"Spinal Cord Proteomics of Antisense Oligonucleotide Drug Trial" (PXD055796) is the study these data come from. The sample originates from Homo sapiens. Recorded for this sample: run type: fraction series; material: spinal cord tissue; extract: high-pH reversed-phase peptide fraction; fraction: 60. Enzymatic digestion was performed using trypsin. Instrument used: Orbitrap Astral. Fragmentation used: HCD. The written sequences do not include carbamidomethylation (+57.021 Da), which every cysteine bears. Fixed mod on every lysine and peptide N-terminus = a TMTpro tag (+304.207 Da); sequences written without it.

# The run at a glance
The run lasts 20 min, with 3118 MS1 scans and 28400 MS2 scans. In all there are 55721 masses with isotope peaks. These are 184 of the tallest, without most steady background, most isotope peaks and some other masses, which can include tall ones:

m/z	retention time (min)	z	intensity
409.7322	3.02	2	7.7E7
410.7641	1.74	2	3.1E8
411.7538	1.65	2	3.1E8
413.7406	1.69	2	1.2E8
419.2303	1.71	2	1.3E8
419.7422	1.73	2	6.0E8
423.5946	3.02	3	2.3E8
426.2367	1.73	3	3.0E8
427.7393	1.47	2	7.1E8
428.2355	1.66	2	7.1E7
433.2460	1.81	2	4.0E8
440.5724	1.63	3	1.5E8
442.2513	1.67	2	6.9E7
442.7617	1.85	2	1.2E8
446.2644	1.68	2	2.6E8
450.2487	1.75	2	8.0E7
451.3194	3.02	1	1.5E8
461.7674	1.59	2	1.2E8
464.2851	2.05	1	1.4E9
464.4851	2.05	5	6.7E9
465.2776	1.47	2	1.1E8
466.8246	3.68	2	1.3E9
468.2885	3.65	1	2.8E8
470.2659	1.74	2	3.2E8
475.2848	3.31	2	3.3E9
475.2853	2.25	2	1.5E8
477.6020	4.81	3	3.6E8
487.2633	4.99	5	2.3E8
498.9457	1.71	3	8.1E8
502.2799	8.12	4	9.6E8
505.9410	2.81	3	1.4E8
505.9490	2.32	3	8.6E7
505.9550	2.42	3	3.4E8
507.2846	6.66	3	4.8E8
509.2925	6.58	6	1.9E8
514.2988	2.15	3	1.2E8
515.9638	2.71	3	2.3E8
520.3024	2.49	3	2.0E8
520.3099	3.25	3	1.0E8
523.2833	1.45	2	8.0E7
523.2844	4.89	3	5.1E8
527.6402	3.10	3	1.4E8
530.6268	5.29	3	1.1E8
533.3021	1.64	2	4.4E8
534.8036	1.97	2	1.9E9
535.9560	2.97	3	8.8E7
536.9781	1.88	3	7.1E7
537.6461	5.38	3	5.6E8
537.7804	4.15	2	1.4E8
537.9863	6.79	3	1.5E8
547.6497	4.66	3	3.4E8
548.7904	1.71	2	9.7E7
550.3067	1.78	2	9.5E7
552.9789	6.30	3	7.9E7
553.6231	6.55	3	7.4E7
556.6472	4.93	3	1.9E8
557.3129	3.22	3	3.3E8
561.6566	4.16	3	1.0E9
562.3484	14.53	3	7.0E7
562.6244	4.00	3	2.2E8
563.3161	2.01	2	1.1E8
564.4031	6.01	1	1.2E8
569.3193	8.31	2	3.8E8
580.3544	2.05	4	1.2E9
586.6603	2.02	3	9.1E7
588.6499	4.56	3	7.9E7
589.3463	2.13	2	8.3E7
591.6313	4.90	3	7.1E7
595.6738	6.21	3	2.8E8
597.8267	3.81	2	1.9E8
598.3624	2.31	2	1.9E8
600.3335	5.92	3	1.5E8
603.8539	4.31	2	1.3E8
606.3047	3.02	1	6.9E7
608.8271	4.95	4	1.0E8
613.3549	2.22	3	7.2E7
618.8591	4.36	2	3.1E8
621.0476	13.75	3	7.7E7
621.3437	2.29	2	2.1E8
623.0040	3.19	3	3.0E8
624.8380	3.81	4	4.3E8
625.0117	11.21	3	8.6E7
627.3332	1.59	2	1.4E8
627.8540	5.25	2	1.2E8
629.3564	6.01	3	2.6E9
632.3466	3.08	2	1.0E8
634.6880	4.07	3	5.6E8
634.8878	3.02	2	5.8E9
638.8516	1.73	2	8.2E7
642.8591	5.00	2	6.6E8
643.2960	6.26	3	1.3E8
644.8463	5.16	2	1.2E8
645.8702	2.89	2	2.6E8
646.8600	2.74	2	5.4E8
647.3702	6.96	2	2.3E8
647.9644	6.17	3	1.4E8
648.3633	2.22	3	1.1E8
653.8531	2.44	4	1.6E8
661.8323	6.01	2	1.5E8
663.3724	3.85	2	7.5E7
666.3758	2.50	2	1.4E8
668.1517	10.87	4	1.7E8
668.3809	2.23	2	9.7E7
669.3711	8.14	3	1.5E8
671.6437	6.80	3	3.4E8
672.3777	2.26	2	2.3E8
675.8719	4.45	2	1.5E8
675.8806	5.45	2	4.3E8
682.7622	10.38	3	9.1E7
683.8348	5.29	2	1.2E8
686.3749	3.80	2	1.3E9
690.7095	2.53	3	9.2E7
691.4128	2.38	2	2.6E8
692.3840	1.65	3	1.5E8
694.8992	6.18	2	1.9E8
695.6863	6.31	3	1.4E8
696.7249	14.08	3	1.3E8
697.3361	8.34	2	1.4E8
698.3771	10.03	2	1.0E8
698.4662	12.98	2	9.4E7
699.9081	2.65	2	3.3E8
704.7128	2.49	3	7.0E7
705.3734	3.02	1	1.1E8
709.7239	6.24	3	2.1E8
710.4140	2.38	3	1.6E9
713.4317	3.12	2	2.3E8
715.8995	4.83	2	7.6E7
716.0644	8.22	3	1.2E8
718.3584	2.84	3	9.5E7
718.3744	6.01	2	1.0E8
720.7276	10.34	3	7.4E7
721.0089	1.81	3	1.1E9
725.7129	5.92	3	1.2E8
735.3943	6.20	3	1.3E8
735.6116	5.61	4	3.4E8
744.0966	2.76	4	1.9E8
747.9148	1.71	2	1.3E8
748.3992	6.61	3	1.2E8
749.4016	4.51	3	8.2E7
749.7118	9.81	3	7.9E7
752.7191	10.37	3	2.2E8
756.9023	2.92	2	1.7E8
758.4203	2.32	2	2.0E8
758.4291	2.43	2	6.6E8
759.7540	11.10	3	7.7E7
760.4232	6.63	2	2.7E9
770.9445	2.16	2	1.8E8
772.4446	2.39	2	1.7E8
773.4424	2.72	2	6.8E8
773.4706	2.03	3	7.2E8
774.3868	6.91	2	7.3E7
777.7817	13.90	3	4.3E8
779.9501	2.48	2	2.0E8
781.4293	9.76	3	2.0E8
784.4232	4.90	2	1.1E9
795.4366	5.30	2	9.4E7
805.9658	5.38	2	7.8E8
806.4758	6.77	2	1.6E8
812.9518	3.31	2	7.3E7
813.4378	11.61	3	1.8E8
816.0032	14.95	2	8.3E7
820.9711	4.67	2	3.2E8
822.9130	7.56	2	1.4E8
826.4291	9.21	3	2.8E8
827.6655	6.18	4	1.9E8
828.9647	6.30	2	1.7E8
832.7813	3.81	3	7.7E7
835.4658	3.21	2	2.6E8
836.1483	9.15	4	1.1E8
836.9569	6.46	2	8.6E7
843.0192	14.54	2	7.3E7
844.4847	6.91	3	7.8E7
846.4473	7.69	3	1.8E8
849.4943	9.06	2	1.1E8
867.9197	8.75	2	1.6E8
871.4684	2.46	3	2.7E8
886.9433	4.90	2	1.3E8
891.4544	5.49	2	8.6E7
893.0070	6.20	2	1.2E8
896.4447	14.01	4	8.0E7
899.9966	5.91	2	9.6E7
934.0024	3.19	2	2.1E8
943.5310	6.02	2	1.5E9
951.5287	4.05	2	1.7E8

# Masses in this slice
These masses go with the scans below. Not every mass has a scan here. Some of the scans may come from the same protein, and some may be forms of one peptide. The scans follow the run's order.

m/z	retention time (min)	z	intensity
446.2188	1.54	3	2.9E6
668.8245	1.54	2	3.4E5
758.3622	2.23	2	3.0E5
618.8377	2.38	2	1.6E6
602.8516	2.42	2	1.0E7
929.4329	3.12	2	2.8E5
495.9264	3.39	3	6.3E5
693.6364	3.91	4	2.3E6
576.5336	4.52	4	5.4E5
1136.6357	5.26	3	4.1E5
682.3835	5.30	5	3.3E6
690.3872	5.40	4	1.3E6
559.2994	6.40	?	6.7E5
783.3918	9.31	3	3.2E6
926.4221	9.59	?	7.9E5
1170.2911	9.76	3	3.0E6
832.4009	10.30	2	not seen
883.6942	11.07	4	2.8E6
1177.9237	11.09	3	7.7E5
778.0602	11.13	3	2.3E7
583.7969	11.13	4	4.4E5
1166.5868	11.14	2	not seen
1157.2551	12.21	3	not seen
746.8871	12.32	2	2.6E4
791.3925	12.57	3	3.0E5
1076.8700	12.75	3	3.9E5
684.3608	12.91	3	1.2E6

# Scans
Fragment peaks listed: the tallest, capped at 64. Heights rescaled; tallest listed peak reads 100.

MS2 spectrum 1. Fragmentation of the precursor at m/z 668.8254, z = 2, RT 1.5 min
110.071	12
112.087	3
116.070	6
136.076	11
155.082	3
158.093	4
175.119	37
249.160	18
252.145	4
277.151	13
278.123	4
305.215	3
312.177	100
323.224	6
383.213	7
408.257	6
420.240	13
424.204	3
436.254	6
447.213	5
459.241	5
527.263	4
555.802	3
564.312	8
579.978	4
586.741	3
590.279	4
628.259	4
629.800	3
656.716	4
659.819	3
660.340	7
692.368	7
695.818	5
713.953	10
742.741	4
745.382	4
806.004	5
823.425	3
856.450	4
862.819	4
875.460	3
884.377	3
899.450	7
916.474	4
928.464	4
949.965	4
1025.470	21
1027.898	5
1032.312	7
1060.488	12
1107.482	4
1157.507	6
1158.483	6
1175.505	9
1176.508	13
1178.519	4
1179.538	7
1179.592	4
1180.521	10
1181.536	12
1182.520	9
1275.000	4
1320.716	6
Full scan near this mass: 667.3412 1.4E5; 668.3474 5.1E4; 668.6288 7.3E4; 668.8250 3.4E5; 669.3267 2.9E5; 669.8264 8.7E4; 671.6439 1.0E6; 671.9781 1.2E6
Marked peaks: 175.119 (y1 +R) | 312.177 (y2 +H) | 436.254 (b1 +M) | 564.312 (b2 +Q) | 692.368 (b3 +Q) | 1025.470 (b6 +MSD) | 158.093 (y1-NH3) | 408.257 (a1) | 659.819 (precursor-H2O 2+) | 110.071 (imm. H) | 112.087 (imm. R-NH3) | 305.215 (cleaved tag)
Candidate: MQQMSDHR [0.99]

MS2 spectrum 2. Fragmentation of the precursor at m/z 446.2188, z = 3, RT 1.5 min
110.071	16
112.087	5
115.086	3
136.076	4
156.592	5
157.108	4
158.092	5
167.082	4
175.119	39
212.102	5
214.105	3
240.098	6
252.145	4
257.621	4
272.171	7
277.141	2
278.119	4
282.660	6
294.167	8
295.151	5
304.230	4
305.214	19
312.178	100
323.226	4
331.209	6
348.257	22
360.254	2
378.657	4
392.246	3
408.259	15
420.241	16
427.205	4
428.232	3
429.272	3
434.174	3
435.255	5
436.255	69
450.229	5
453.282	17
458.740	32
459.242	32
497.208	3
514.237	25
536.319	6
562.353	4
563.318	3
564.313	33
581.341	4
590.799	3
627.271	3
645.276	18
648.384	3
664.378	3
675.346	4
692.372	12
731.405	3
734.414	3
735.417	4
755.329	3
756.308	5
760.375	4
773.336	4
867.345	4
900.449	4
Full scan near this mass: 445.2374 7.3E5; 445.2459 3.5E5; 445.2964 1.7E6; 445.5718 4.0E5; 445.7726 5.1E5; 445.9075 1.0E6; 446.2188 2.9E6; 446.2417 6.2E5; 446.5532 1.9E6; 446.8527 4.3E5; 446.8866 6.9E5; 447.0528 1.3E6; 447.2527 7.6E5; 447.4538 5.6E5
The same neutral mass as scan 1, in a different charge state and at about the same time. The peaks in common include scan 1's b1, b2, b3, y1 and y2.
Marked peaks: 175.119 (y1 +R) | 312.178 (y2 +H) | 156.592 (y2 2+) | 427.205 (y3 +D) | 214.105 (y3 2+) | 514.237 (y4 +S) | 257.621 (y4 2+) | 645.276 (y5 +M) | 773.336 (y6 +Q) | 436.255 (b1 +M) | 564.313 (b2 +Q) | 692.372 (b3 +Q) | 157.108 (y1-H2O) | 158.092 (y1-NH3) | 294.167 (y2-H2O) | 295.151 (y2-NH3) | 497.208 (y4-NH3) | 627.271 (y5-H2O) | 755.329 (y6-H2O) | 756.308 (y6-NH3) | 378.657 (y6-NH3 2+) | 675.346 (b3-NH3) | 408.259 (a1) | 536.319 (a2) | 664.378 (a3) | 110.071 (imm. H) | 112.087 (imm. R-NH3) | 305.214 (cleaved tag)
Candidate: MQQMSDHR [0.99]

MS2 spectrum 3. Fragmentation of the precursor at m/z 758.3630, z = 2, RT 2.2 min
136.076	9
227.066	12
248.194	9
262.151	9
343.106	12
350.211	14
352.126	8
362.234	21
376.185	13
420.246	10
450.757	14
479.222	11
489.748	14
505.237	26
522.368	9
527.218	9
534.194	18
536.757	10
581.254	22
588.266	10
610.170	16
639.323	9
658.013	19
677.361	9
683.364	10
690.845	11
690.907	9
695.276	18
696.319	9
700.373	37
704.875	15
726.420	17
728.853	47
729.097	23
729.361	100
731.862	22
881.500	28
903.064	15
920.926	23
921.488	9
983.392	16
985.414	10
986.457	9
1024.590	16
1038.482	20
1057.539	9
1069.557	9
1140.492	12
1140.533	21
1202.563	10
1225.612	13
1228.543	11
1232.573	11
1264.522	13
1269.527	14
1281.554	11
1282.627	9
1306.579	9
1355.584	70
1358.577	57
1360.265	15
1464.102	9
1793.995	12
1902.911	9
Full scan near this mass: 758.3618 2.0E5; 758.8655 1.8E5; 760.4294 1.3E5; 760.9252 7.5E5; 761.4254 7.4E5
Marked peaks: 262.151 (y2 +SR) | 505.237 (y4 +EN) | 1140.492 (y9) | 1140.533 (b7)
Candidate: AFVNCDENSR [0.50]

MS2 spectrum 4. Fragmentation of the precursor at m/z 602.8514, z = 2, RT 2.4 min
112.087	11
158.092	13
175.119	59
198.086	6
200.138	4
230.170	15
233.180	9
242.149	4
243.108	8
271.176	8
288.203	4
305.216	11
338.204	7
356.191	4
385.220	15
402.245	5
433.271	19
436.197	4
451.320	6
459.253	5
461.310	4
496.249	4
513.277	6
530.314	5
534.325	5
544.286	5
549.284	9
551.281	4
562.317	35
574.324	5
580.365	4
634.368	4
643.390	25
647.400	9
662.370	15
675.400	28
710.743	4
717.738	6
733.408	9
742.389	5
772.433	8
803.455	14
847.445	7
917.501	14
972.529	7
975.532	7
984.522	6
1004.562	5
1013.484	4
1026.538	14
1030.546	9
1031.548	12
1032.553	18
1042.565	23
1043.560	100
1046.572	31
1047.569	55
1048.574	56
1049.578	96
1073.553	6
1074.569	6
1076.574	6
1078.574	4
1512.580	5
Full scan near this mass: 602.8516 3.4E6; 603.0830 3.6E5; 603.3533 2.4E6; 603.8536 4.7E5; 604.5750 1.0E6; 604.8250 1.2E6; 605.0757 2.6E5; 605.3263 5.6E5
Marked peaks: 175.119 (y1 +R) | 288.203 (y2 +L) | 402.245 (y3 +N) | 643.390 (y5 +LQ) | 772.433 (y6 +E) | 433.271 (b1 +Q) | 562.317 (b2 +E) | 675.400 (b3 +L) | 803.455 (b4 +Q) | 917.501 (b5 +N) | 158.092 (y1-NH3) | 271.176 (y2-NH3) | 385.220 (y3-NH3) | 513.277 (y4-NH3) | 534.325 (a2) | 647.400 (a3) | 356.191 (int. LQN) | 112.087 (imm. R-NH3) | 305.216 (cleaved tag)
Candidate: QELQNLR [0.99]

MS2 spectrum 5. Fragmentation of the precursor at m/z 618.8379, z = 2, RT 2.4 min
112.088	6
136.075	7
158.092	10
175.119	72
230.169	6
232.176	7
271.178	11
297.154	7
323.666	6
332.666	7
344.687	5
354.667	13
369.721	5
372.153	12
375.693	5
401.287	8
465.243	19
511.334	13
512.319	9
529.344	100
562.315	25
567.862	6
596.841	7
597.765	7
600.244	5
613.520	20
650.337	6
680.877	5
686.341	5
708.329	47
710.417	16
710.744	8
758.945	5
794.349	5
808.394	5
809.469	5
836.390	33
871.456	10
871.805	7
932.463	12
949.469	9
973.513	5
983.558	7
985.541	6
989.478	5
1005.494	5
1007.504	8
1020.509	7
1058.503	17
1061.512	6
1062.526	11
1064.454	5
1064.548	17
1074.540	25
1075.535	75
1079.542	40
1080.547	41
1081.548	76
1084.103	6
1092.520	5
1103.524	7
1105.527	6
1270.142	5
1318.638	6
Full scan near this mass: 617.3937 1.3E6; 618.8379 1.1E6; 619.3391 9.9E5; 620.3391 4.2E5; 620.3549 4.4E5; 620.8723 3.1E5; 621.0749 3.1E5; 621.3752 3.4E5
Marked peaks: 175.119 (y1 +R) | 401.287 (y3 +LL) | 529.344 (y4 +Q) | 465.243 (b1 +C) | 708.329 (b3 +QD) | 836.390 (b4 +Q) | 949.469 (b5 +L) | 158.092 (y1-NH3) | 271.178 (y2-NH3) | 511.334 (y4-H2O) | 512.319 (y4-NH3) | 808.394 (a4) | 372.153 (int. QDQ) | 112.088 (imm. R-NH3)
Candidate: CQDQLLR [0.98]

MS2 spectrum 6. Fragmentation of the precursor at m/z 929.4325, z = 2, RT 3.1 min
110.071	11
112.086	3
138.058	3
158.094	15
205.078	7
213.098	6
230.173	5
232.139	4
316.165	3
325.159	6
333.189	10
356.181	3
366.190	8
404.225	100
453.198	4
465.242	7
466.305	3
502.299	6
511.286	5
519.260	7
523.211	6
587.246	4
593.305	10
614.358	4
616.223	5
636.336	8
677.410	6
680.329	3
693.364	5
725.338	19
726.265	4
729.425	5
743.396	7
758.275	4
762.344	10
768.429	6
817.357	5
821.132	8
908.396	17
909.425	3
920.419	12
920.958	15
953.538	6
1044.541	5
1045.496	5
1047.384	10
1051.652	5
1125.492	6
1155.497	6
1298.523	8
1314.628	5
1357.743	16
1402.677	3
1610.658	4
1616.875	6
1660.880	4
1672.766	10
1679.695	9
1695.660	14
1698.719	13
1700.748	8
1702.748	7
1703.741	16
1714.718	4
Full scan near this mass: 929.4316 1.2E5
Marked peaks: 232.139 (y2 +GR) | 333.189 (y3 +T) | 404.225 (y4 +A) | 519.260 (y5 +D) | 465.242 (b1 +C) | 593.305 (b2 +Q) | 1125.492 (b7) | 158.094 (y1-NH3) | 316.165 (y3-NH3) | 725.338 (a3) | 920.419 (precursor-H2O 2+) | 112.086 (imm. R-NH3)
Candidate: CQCPSGMTLDATGR [0.99]

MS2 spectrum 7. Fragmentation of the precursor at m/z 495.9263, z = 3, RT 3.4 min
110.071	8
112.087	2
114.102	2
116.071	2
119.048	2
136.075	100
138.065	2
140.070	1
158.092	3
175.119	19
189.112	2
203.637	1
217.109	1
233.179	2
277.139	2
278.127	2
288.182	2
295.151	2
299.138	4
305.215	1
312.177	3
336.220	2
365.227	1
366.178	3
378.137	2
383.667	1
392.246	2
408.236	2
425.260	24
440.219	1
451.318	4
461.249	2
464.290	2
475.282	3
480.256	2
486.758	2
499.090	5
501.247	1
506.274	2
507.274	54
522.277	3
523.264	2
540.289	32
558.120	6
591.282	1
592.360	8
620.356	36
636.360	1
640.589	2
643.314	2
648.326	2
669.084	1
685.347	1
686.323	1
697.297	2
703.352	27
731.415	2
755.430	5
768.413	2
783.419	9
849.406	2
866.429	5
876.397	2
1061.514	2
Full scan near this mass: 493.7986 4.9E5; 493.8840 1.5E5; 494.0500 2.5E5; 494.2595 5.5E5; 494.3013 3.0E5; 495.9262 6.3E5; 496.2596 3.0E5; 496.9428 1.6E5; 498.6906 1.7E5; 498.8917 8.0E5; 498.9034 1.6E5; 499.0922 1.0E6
Marked peaks: 175.119 (y1 +R) | 312.177 (y2 +H) | 425.260 (y3 +I) | 540.289 (y4 +D) | 703.352 (y5 +Y) | 392.246 (b1 +S) | 507.274 (b2 +D) | 620.356 (b3 +L) | 783.419 (b4 +Y) | 1061.514 (b6 +YD) | 158.092 (y1-NH3) | 295.151 (y2-NH3) | 408.236 (y3-NH3) | 522.277 (y4-H2O) | 523.264 (y4-NH3) | 685.347 (y5-H2O) | 686.323 (y5-NH3) | 592.360 (a3) | 755.430 (a4) | 366.178 (int. DIH) | 440.219 (int. LYY) | 110.071 (imm. H) | 112.087 (imm. R-NH3) | 136.075 (imm. Y) | 305.215 (cleaved tag)
Candidate: SDLYYDIHR [0.99]

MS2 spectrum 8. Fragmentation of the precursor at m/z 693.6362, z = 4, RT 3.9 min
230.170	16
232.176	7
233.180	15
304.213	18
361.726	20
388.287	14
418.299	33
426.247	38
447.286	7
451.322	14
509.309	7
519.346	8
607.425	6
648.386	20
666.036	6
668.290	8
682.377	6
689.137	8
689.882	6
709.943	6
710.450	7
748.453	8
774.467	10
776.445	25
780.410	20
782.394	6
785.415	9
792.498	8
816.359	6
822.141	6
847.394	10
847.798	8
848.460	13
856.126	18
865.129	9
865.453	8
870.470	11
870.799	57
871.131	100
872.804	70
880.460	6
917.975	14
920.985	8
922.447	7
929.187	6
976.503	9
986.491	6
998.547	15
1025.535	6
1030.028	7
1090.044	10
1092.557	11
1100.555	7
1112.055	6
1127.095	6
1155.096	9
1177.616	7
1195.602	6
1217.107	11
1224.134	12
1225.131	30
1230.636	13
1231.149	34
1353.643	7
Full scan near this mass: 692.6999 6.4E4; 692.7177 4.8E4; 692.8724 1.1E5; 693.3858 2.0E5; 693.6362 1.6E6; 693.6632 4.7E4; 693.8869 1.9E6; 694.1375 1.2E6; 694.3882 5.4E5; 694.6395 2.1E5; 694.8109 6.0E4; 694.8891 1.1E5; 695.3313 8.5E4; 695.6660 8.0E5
Marked peaks: 451.322 (y1 +K) | 607.425 (y2 +R) | 304.213 (y2 2+) | 361.726 (y3 2+ +D) | 426.247 (y4 2+ +E) | 1353.643 (y8) | 998.547 (y11 2+ +PLK) | 666.036 (y11 3+) | 1127.095 (y13 2+ +EQ) | 1177.616 (y14 2+ +T) | 785.415 (y14 3+) | 418.299 (b1 +I) | 519.346 (b2 +T) | 648.386 (b3 +E) | 776.445 (b4 +Q) | 709.943 (b7 2+ +PLK) | 774.467 (b8 2+ +E) | 1025.535 (b12 2+) | 748.453 (a4) | 689.137 (precursor-H2O 4+) | 710.450 (b7 2+ 13C)
Candidate: ITEQPLKEEEDEDRK [0.99]

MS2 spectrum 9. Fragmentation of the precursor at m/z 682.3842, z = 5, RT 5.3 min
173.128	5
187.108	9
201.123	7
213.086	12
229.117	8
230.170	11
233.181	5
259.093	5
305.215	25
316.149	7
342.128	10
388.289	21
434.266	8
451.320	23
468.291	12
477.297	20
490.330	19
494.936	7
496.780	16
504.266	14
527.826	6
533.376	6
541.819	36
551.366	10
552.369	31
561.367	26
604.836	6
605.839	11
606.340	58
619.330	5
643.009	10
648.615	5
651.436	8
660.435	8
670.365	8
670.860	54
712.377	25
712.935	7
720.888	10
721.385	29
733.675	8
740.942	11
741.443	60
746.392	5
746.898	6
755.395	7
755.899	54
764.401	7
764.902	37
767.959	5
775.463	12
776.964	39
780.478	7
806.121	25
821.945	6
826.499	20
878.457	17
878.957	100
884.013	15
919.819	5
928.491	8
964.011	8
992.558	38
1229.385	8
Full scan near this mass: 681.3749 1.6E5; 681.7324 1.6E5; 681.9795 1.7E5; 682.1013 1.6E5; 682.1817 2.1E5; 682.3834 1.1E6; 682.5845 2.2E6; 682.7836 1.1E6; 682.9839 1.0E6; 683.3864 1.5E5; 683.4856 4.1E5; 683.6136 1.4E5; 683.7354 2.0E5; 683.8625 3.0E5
Marked peaks: 451.320 (y1 +K) | 552.369 (y2 +T) | 651.436 (y3 +V) | 780.478 (y4 +E) | 992.558 (y6 +PN(+0.98)) | 496.780 (y6 2+) | 712.935 (y7 2+ +K) | 741.443 (y8 2+ +G) | 776.964 (y9 2+ +A) | 826.499 (y10 2+ +V) | 884.013 (y11 2+ +D) | 477.297 (b3 2+ +ESK) | 541.819 (b4 2+ +E) | 606.340 (b5 2+ +E) | 670.860 (b6 2+ +E) | 721.385 (b7 2+ +T) | 764.902 (b8 2+ +S) | 878.957 (b10 2+ +ID) | 928.491 (b11 2+ +V) | 964.011 (b12 2+ +A) | 806.121 (b14 3+ +GK) | 919.819 (b17 3+ +PN(+0.98)E) | 767.959 (y9-H2O 2+) | 468.291 (b3-H2O 2+) | 712.377 (b7-H2O 2+) | 755.899 (b8-H2O 2+) | 173.128 (int. SI-CO) | 201.123 (int. SI) | 213.086 (int. PN(+0.98)) | 229.117 (int. ID) | 259.093 (int. EE) | 316.149 (int. SID) | 342.128 (int. PN(+0.98)E) | 490.330 (int. GK) | 561.367 (int. AGK) | 660.435 (int. VAGK) | 305.215 (cleaved tag)
Candidate: ESKEEETSIDVAGKPN(+0.98)EVTK [0.95]

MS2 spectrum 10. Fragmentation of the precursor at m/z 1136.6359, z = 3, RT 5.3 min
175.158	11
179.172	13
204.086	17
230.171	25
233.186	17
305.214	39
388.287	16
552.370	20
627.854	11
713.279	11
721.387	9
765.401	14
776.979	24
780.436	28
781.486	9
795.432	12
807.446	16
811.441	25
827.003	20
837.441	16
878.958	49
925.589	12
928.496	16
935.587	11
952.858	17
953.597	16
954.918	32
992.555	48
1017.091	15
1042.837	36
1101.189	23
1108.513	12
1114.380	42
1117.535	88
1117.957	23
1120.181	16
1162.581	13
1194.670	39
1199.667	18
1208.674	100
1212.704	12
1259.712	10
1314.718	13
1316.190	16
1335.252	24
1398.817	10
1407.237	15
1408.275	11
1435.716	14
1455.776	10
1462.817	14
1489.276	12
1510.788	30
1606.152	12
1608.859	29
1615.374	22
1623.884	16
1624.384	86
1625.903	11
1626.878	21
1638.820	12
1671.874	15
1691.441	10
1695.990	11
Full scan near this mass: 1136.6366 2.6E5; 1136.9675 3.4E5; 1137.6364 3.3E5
Same neutral mass as scan 9, at another charge and at about the same time. The peaks in common include scan 9's b7 2+, b10 2+, b11 2+, y2 and y6.
Marked peaks: 552.370 (y2 +TK) | 992.555 (y6) | 953.597 (b3 +ESK) | 721.387 (b7 2+) | 878.958 (b10 2+ +SID) | 928.496 (b11 2+ +V) | 1208.674 (b14 2+ +AGK) | 1314.718 (b16 2+ +PN(+0.98)) | 935.587 (b3-H2O) | 1510.788 (b8-H2O) | 1623.884 (b9-H2O) | 1199.667 (b14-H2O 2+) | 925.589 (a3) | 305.214 (cleaved tag)
Candidate: ESKEEETSIDVAGKPN(+0.98)EVTK [0.70]

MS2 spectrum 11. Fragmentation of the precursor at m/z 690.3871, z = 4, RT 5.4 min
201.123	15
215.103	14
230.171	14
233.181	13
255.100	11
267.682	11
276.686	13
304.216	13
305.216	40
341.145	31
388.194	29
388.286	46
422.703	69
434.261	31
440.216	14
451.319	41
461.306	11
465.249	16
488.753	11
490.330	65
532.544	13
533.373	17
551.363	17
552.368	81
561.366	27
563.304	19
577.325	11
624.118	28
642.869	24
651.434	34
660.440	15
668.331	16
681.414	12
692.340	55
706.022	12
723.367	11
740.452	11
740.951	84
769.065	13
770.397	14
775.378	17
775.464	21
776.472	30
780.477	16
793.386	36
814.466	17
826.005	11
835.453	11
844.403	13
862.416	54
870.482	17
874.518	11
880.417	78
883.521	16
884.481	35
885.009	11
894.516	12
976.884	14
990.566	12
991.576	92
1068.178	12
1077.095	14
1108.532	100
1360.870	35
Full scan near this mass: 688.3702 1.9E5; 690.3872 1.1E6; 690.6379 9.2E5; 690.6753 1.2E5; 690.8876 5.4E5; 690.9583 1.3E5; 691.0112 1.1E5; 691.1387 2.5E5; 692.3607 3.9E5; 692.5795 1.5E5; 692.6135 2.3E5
Against scan 9, this peptide measures about 649.37 Da lighter. The peaks in common include that scan's y1, y2, y3 and y4.
Marked peaks: 451.319 (y1 +K) | 552.368 (y2 +T) | 276.686 (y2 2+) | 651.434 (y3 +V) | 780.477 (y4 +E) | 894.516 (y5 +N) | 991.576 (y6 +P) | 740.951 (y8 2+ +GK) | 776.472 (y9 2+ +A) | 826.005 (y10 2+ +V) | 883.521 (y11 2+ +D) | 434.261 (b1 +E) | 563.304 (b2 +E) | 692.340 (b3 +E) | 793.386 (b4 +T) | 880.417 (b5 +S) | 1108.532 (b7 +ID) | 884.481 (b11 2+) | 267.682 (y2-H2O 2+) | 874.518 (y11-H2O 2+) | 775.378 (b4-H2O) | 862.416 (b5-H2O) | 201.123 (int. SI) | 215.103 (int. DV) | 341.145 (int. PNE) | 440.216 (int. PNEV) | 490.330 (int. GK) | 561.366 (int. AGK) | 660.440 (int. VAGK) | 305.216 (cleaved tag)
Candidate: EEETSIDVAGKPNEVTK [0.99]

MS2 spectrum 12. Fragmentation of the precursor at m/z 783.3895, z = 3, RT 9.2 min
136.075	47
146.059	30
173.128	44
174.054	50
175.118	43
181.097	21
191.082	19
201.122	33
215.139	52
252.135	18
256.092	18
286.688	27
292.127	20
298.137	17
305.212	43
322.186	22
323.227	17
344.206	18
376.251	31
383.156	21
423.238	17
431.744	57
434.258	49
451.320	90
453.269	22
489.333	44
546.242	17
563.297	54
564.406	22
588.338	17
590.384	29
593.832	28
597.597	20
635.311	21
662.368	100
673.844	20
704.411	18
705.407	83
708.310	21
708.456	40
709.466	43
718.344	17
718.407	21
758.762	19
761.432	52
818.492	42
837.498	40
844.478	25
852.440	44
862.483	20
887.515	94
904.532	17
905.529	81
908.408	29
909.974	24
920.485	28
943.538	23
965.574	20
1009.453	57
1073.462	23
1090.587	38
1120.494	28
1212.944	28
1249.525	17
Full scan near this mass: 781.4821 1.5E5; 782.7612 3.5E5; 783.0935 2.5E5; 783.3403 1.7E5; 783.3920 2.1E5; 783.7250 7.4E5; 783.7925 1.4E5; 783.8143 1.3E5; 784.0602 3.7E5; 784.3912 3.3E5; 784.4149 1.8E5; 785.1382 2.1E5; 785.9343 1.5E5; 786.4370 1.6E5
Marked peaks: 175.118 (y1 +R) | 322.186 (y2 +F) | 423.238 (y3 +T) | 1073.462 (y9) | 376.251 (b1 +A) | 489.333 (b2 +I) | 590.384 (b3 +T) | 705.407 (b4 +D) | 818.492 (b5 +L) | 905.529 (b6 +S) | 635.311 (y5-CH4SO) | 908.408 (y8-CH4SO) | 1009.453 (y9-CH4SO) | 887.515 (b6-H2O) | 305.212 (cleaved tag)
Candidate: AITDLSLQETSADEM(+15.99)TFR [0.99]

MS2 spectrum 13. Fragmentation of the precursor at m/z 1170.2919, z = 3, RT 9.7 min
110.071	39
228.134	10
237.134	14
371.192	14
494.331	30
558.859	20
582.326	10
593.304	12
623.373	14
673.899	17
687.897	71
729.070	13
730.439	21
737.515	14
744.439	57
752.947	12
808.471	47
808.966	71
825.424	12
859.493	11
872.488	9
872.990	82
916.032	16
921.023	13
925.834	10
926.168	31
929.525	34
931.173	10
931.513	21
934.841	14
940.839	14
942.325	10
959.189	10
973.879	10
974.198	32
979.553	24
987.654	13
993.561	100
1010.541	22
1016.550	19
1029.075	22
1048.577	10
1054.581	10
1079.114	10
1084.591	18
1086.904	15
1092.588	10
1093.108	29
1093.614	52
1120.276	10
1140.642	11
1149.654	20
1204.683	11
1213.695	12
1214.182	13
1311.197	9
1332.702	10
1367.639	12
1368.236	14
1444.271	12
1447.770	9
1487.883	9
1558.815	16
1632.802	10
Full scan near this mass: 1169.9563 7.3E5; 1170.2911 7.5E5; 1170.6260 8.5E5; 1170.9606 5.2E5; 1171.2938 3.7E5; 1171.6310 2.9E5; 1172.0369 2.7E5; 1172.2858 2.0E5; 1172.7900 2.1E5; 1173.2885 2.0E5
Marked peaks: 687.897 (y10 2+) | 1487.883 (y11 +L) | 744.439 (y11 2+) | 808.966 (y12 2+ +E) | 859.493 (y13 2+ +T) | 916.032 (y14 2+ +L) | 1010.541 (b14 2+) | 110.071 (imm. H)
Candidate: IFRMEIFGCFALTELSHGSNTKAIR via the M+2 peak [0.25]

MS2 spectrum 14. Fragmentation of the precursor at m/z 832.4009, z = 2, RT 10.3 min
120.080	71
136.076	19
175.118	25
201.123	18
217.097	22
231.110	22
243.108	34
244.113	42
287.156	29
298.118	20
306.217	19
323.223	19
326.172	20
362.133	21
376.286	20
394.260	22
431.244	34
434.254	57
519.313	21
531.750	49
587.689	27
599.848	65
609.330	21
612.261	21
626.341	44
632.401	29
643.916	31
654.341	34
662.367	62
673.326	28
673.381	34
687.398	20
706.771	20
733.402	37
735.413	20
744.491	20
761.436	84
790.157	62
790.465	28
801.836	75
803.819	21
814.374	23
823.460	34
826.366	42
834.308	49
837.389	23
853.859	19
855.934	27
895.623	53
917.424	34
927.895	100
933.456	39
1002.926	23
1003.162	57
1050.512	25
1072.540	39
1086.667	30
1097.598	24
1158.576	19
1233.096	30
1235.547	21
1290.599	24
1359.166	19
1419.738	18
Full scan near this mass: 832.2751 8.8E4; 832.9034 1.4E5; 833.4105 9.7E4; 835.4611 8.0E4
Marked peaks: 434.254 (b1 +E) | 654.341 (b3 +GY) | 814.374 (b4 +C) | 1290.599 (b8) | 243.108 (y2-H2O) | 626.341 (a3) | 120.080 (imm. F) | 136.076 (imm. Y)
Candidate: EGYCFTEVLQN [0.35]

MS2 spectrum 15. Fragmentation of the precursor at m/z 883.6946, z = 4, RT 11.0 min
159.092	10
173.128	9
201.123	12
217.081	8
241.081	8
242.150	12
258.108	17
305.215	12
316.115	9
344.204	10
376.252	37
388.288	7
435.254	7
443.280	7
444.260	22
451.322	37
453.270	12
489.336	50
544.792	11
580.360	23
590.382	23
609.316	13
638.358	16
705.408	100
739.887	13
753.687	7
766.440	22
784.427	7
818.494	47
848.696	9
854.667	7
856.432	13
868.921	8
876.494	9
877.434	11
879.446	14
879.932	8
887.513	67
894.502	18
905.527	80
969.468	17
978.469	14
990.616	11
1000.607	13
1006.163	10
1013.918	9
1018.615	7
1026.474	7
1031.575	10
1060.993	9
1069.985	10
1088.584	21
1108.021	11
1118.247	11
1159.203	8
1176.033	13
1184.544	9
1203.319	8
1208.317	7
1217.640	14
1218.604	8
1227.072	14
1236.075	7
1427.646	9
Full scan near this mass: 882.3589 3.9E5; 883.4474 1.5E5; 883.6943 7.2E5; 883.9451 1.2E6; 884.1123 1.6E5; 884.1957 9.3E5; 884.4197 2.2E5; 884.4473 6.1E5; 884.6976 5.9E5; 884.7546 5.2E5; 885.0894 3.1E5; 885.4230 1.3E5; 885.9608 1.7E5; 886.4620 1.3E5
Marked peaks: 451.322 (y1 +K) | 580.360 (y2 +E) | 766.440 (y3 +W) | 894.502 (y4 +Q) | 1031.575 (y5 +H) | 1088.584 (y6 +G) | 544.792 (y6 2+) | 1217.640 (y7 +E) | 609.316 (y7 2+) | 376.252 (b1 +A) | 489.336 (b2 +I) | 590.382 (b3 +T) | 705.408 (b4 +D) | 818.494 (b5 +L) | 905.527 (b6 +S) | 1018.615 (b7 +L) | 876.494 (y4-H2O) | 1184.544 (y17-NH3 2+) | 887.513 (b6-H2O) | 1000.607 (b7-H2O) | 990.616 (a7) | 173.128 (int. LS-CO) | 201.123 (int. LS) | 217.081 (int. TD) | 242.150 (int. LQ) | 258.108 (int. QE) | 316.115 (int. ADE) | 159.092 (imm. W) | 305.215 (cleaved tag)
Candidate: AITDLSLQETSADEMTFREGHQWEK via the M+1 peak [0.60] or AITDLSLQ(+0.98)ETSADEMTFREGHQWEK [0.35]
Either deamidation, or the instrument picked a heavier isotope.

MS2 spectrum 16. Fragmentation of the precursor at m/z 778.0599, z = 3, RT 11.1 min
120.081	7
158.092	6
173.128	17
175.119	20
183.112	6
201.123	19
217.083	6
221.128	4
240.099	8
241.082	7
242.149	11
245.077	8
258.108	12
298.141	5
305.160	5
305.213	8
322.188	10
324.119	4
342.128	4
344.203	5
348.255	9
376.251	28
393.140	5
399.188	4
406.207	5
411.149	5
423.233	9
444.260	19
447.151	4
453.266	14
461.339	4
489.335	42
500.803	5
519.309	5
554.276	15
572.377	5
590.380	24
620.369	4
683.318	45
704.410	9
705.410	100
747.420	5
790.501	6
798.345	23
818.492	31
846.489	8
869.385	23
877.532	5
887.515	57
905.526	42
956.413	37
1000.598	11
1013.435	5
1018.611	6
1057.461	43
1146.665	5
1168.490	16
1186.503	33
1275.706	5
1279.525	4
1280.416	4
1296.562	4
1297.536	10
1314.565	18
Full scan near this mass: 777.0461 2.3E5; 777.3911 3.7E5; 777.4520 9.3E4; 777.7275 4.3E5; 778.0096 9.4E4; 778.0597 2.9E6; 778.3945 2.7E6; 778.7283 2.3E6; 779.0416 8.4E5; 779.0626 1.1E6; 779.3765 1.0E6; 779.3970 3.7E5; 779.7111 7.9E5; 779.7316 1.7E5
Compared with scan 12, this peptide measures about 15.99 Da lighter. Recurring here: that scan's b2, b3, b4, b5, b6, y1, y2 and y3. Moved by the same mass: that scan's y9 to 1057.461.
Marked peaks: 175.119 (y1 +R) | 322.188 (y2 +F) | 423.233 (y3 +T) | 554.276 (y4 +M) | 683.318 (y5 +E) | 798.345 (y6 +D) | 869.385 (y7 +A) | 956.413 (y8 +S) | 1057.461 (y9 +T) | 1186.503 (y10 +E) | 1314.565 (y11 +Q) | 376.251 (b1 +A) | 489.335 (b2 +I) | 590.380 (b3 +T) | 705.410 (b4 +D) | 818.492 (b5 +L) | 905.526 (b6 +S) | 1018.611 (b7 +L) | 1146.665 (b8 +Q) | 1275.706 (b9 +E) | 158.092 (y1-NH3) | 305.160 (y2-NH3) | 406.207 (y3-NH3) | 1168.490 (y10-H2O) | 1296.562 (y11-H2O) | 1297.536 (y11-NH3) | 572.377 (b3-H2O) | 887.515 (b6-H2O) | 1000.598 (b7-H2O) | 348.255 (a1) | 461.339 (a2) | 790.501 (a5) | 877.532 (a6) | 173.128 (int. LS-CO) | 183.112 (int. LS-H2O) | 201.123 (int. LS) | 217.083 (int. TD) | 240.099 (int. QE-H2O) | 242.149 (int. LQ) | 245.077 (int. DE) | 258.108 (int. QE) | 447.151 (int. ADEM) | 120.081 (imm. F) | 305.213 (cleaved tag)
Candidate: AITDLSLQETSADEMTFR [0.99]

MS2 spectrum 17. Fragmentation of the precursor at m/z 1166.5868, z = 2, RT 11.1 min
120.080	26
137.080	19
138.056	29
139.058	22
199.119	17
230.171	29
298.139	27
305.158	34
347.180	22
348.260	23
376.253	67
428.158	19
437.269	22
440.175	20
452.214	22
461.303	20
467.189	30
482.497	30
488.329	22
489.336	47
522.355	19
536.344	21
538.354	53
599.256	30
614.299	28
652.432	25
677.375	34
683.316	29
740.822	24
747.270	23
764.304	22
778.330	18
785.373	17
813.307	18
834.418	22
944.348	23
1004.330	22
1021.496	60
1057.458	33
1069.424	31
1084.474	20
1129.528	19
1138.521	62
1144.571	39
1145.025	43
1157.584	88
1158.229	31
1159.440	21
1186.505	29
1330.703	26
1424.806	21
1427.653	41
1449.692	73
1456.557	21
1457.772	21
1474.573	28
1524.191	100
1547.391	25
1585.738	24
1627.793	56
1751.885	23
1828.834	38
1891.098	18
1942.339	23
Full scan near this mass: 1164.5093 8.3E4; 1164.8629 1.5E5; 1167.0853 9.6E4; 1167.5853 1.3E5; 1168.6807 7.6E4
The same neutral mass as scan 16, at another charge and at about the same time. Shared peaks include that scan's b1, b2, y5, y9 and y10.
Marked peaks: 683.316 (y5) | 1057.458 (y9) | 1186.505 (y10 +E) | 1427.653 (y12 +LQ) | 1627.793 (y14 +LS) | 376.253 (b1 +A) | 489.336 (b2 +I) | 305.158 (y2-NH3) | 348.260 (a1) | 1157.584 (precursor-H2O 2+) | 120.080 (imm. F)
Candidate: AITDLSLQETSADEMTFR [0.90]

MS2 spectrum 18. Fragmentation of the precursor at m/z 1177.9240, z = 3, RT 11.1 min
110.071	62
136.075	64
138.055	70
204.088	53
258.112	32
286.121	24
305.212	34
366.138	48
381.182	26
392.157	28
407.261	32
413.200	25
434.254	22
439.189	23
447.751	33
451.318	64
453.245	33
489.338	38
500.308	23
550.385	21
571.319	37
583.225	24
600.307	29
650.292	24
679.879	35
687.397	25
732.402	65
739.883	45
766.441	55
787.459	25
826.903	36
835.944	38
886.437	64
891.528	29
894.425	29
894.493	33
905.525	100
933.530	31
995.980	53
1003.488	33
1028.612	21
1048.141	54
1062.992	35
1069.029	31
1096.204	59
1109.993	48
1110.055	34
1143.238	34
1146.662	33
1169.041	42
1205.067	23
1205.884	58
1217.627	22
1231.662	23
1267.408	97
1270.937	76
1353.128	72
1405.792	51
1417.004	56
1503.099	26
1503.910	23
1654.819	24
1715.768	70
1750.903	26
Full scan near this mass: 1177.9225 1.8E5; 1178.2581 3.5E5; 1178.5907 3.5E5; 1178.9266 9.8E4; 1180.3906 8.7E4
Marked peaks: 451.318 (y1 +K) | 766.441 (y3 +WE) | 894.493 (y4 +Q) | 447.751 (y4 2+) | 1217.627 (y7 +EGH) | 489.338 (b2 +AI) | 905.525 (b6) | 1146.662 (b8 +LQ) | 600.307 (y7-H2O 2+) | 687.397 (b4-H2O) | 110.071 (imm. H) | 305.212 (cleaved tag)
Candidate: AITDLSLQETSADEMTFREGHQWEK via the M+1 peak [0.70] or AITDLSLQ(+0.98)ETSADEMTFREGHQWEK [0.05]
Either deamidation, or the instrument picked a heavier isotope.

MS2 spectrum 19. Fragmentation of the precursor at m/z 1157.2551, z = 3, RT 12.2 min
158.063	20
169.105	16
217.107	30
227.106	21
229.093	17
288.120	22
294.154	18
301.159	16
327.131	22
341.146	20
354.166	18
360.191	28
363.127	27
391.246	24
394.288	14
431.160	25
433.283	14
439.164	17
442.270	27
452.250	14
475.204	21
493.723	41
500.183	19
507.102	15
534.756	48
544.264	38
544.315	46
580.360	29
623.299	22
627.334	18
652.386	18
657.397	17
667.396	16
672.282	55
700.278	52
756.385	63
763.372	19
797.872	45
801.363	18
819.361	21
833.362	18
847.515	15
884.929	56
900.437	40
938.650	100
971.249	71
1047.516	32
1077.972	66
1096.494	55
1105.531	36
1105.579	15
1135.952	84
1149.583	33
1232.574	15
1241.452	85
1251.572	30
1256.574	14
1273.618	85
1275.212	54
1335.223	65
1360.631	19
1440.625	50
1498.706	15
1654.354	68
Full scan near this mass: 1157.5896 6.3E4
Marked peaks: no ion series assigned
Candidate: unassigned

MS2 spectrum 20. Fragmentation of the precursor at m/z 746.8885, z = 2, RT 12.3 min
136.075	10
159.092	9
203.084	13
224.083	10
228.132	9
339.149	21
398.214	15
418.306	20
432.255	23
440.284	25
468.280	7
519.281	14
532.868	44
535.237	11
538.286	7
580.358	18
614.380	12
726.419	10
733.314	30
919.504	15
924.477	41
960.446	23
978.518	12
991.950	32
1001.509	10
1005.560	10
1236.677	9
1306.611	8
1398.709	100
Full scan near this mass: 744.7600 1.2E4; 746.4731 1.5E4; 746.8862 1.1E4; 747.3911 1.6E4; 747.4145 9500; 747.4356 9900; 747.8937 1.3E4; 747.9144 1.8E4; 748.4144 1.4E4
Marked peaks: no ion series assigned
Candidate: unknown

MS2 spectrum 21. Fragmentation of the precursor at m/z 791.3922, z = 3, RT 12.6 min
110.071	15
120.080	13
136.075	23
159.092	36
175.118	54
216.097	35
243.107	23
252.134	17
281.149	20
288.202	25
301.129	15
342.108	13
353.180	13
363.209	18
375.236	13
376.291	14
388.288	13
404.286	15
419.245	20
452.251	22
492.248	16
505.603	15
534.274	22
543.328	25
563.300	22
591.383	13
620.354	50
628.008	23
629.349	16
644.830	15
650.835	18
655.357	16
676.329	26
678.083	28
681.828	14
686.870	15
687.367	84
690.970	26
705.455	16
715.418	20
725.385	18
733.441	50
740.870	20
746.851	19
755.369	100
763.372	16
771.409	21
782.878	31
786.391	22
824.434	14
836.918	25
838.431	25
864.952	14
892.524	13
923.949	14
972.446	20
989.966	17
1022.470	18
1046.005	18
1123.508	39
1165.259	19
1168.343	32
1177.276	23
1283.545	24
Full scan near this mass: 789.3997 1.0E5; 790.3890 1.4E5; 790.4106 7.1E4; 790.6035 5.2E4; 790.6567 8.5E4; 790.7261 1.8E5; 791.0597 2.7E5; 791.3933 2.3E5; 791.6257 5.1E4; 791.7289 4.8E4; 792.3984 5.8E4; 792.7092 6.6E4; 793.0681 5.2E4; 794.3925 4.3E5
Marked peaks: 175.118 (y1 +R) | 288.202 (y2 +I) | 419.245 (y3 +M) | 534.274 (y4 +D) | 1022.470 (y8) | 1123.508 (y9 +T) | 1283.545 (y10 +C) | 404.286 (b1 +V) | 620.354 (b3 +SE) | 733.441 (b4 +L) | 715.418 (b4-H2O) | 376.291 (a1)
Candidate: VSELNQLCTMEEVDMIR via the M+1 peak [0.99]

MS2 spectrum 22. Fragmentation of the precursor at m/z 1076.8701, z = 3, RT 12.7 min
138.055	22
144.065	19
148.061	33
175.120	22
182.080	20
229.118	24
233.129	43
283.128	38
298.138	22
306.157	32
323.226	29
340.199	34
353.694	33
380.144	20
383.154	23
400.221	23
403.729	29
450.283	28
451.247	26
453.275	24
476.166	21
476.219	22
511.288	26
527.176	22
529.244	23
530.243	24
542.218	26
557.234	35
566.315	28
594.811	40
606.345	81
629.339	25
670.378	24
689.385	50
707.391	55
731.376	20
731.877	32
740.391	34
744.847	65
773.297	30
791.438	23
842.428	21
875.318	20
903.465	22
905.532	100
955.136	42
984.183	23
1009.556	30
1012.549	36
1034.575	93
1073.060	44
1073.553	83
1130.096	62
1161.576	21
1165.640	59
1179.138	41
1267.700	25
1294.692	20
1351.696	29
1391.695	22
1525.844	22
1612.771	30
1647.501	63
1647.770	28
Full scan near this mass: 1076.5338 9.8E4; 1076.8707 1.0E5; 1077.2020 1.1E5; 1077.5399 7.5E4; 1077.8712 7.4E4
Marked peaks: no ion series assigned
Candidate: unknown

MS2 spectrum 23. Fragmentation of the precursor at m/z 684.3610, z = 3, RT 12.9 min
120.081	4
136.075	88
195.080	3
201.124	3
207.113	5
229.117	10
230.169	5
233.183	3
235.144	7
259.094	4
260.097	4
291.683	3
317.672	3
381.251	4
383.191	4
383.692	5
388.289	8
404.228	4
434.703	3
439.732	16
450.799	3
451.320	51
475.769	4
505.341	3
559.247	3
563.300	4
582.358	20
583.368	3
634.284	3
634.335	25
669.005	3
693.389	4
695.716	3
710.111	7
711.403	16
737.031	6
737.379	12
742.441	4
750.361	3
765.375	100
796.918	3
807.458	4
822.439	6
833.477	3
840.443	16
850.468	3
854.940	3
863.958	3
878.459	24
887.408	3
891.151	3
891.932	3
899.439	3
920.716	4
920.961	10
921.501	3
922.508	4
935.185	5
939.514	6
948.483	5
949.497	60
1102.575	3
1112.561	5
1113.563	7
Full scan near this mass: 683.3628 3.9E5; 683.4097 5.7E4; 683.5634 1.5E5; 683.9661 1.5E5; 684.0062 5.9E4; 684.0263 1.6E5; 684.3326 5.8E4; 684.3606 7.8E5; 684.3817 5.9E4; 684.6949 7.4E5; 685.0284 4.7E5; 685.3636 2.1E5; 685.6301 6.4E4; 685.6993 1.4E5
Marked peaks: 451.320 (y1 +K) | 582.358 (y2 +M) | 291.683 (y2 2+) | 711.403 (y3 +E) | 840.443 (y4 +E) | 939.514 (y5 +V) | 1102.575 (y6 +Y) | 563.300 (b2 +EE) | 634.335 (b3 +A) | 765.375 (b4 +M) | 878.459 (b5 +I) | 949.497 (b6 +A) | 1112.561 (b7 +Y) | 693.389 (y3-H2O) | 822.439 (y4-H2O) | 921.501 (y5-H2O) | 737.379 (a4) | 850.468 (a5) | 201.124 (int. VE-CO) | 229.117 (int. VE) | 259.094 (int. EE) | 136.075 (imm. Y) | 922.508 (y5-H2O 13C)
Candidate: EEAMIAYVEEMK [0.99]

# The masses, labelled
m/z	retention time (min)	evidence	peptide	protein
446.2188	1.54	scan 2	MQQMSDHR	DDAH1
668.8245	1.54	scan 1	MQQMSDHR	DDAH1
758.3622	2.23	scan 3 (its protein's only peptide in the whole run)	AFVNCDENSR (uncertain)	PIGR, if the peptide is right (rests on one peptide)
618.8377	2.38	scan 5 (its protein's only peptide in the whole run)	CQDQLLR	NRIP2 (rests on one peptide)
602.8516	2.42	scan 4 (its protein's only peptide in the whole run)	QELQNLR	STX4 (rests on one peptide)
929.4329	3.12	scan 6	CQCPSGMTLDATGR	FBN1
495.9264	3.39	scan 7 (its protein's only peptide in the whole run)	SDLYYDIHR	DOCK10 (rests on one peptide)
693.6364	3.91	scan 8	ITEQPLKEEEDEDRK	ERMN
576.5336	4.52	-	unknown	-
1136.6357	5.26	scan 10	ESKEEETSIDVAGKPN(+0.98)EVTK (uncertain)	SLC16A1, if the peptide is right
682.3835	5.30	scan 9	ESKEEETSIDVAGKPN(+0.98)EVTK	SLC16A1
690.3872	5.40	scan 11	EEETSIDVAGKPNEVTK	SLC16A1
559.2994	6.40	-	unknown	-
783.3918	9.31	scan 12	AITDLSLQETSADEM(+15.99)TFR	ERMN
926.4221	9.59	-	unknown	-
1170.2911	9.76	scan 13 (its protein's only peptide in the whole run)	IFRMEIFGCFALTELSHGSNTKAIR via the M+2 peak (only a guess)	ACOX3, if the peptide is right (rests on one peptide)
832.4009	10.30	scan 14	EGYCFTEVLQN (only a guess)	FBN1, if the peptide is right
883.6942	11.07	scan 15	AITDLSLQETSADEMTFREGHQWEK via the M+1 peak (uncertain)	ERMN
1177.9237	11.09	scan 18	AITDLSLQETSADEMTFREGHQWEK via the M+1 peak (uncertain)	ERMN, if the peptide is right
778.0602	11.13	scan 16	AITDLSLQETSADEMTFR	ERMN
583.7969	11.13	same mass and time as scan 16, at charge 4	AITDLSLQETSADEMTFR	ERMN
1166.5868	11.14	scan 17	AITDLSLQETSADEMTFR	ERMN
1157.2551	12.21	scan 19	unknown	-
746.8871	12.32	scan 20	unknown	-
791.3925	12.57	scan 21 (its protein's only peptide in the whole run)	VSELNQLCTMEEVDMIR via the M+1 peak	DOCK10 (rests on one peptide)
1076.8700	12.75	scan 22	unknown	-
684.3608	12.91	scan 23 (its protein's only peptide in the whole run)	EEAMIAYVEEMK	ACBD5 (rests on one peptide)

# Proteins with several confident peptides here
- Scans 7 and 21: 2 peptides of Dedicator of cytokinesis protein 10 (DOCK10, Q96BY6). These scans cover residues 1850-1858 and 2040-2056 of its 2186 residues.
- Scans 8, 12, 15, 16 and 17: 3 peptides of Ermin (ERMN, Q8TAM6). These scans cover residues 93-117 and 134-148 of its 284 residues. Scan 18 may belong here too.
- Scans 9 and 11: 2 peptides of Monocarboxylate transporter 1 (SLC16A1, P53985). These scans cover residues 460-479 of its 500 residues. Scan 10 may belong here too.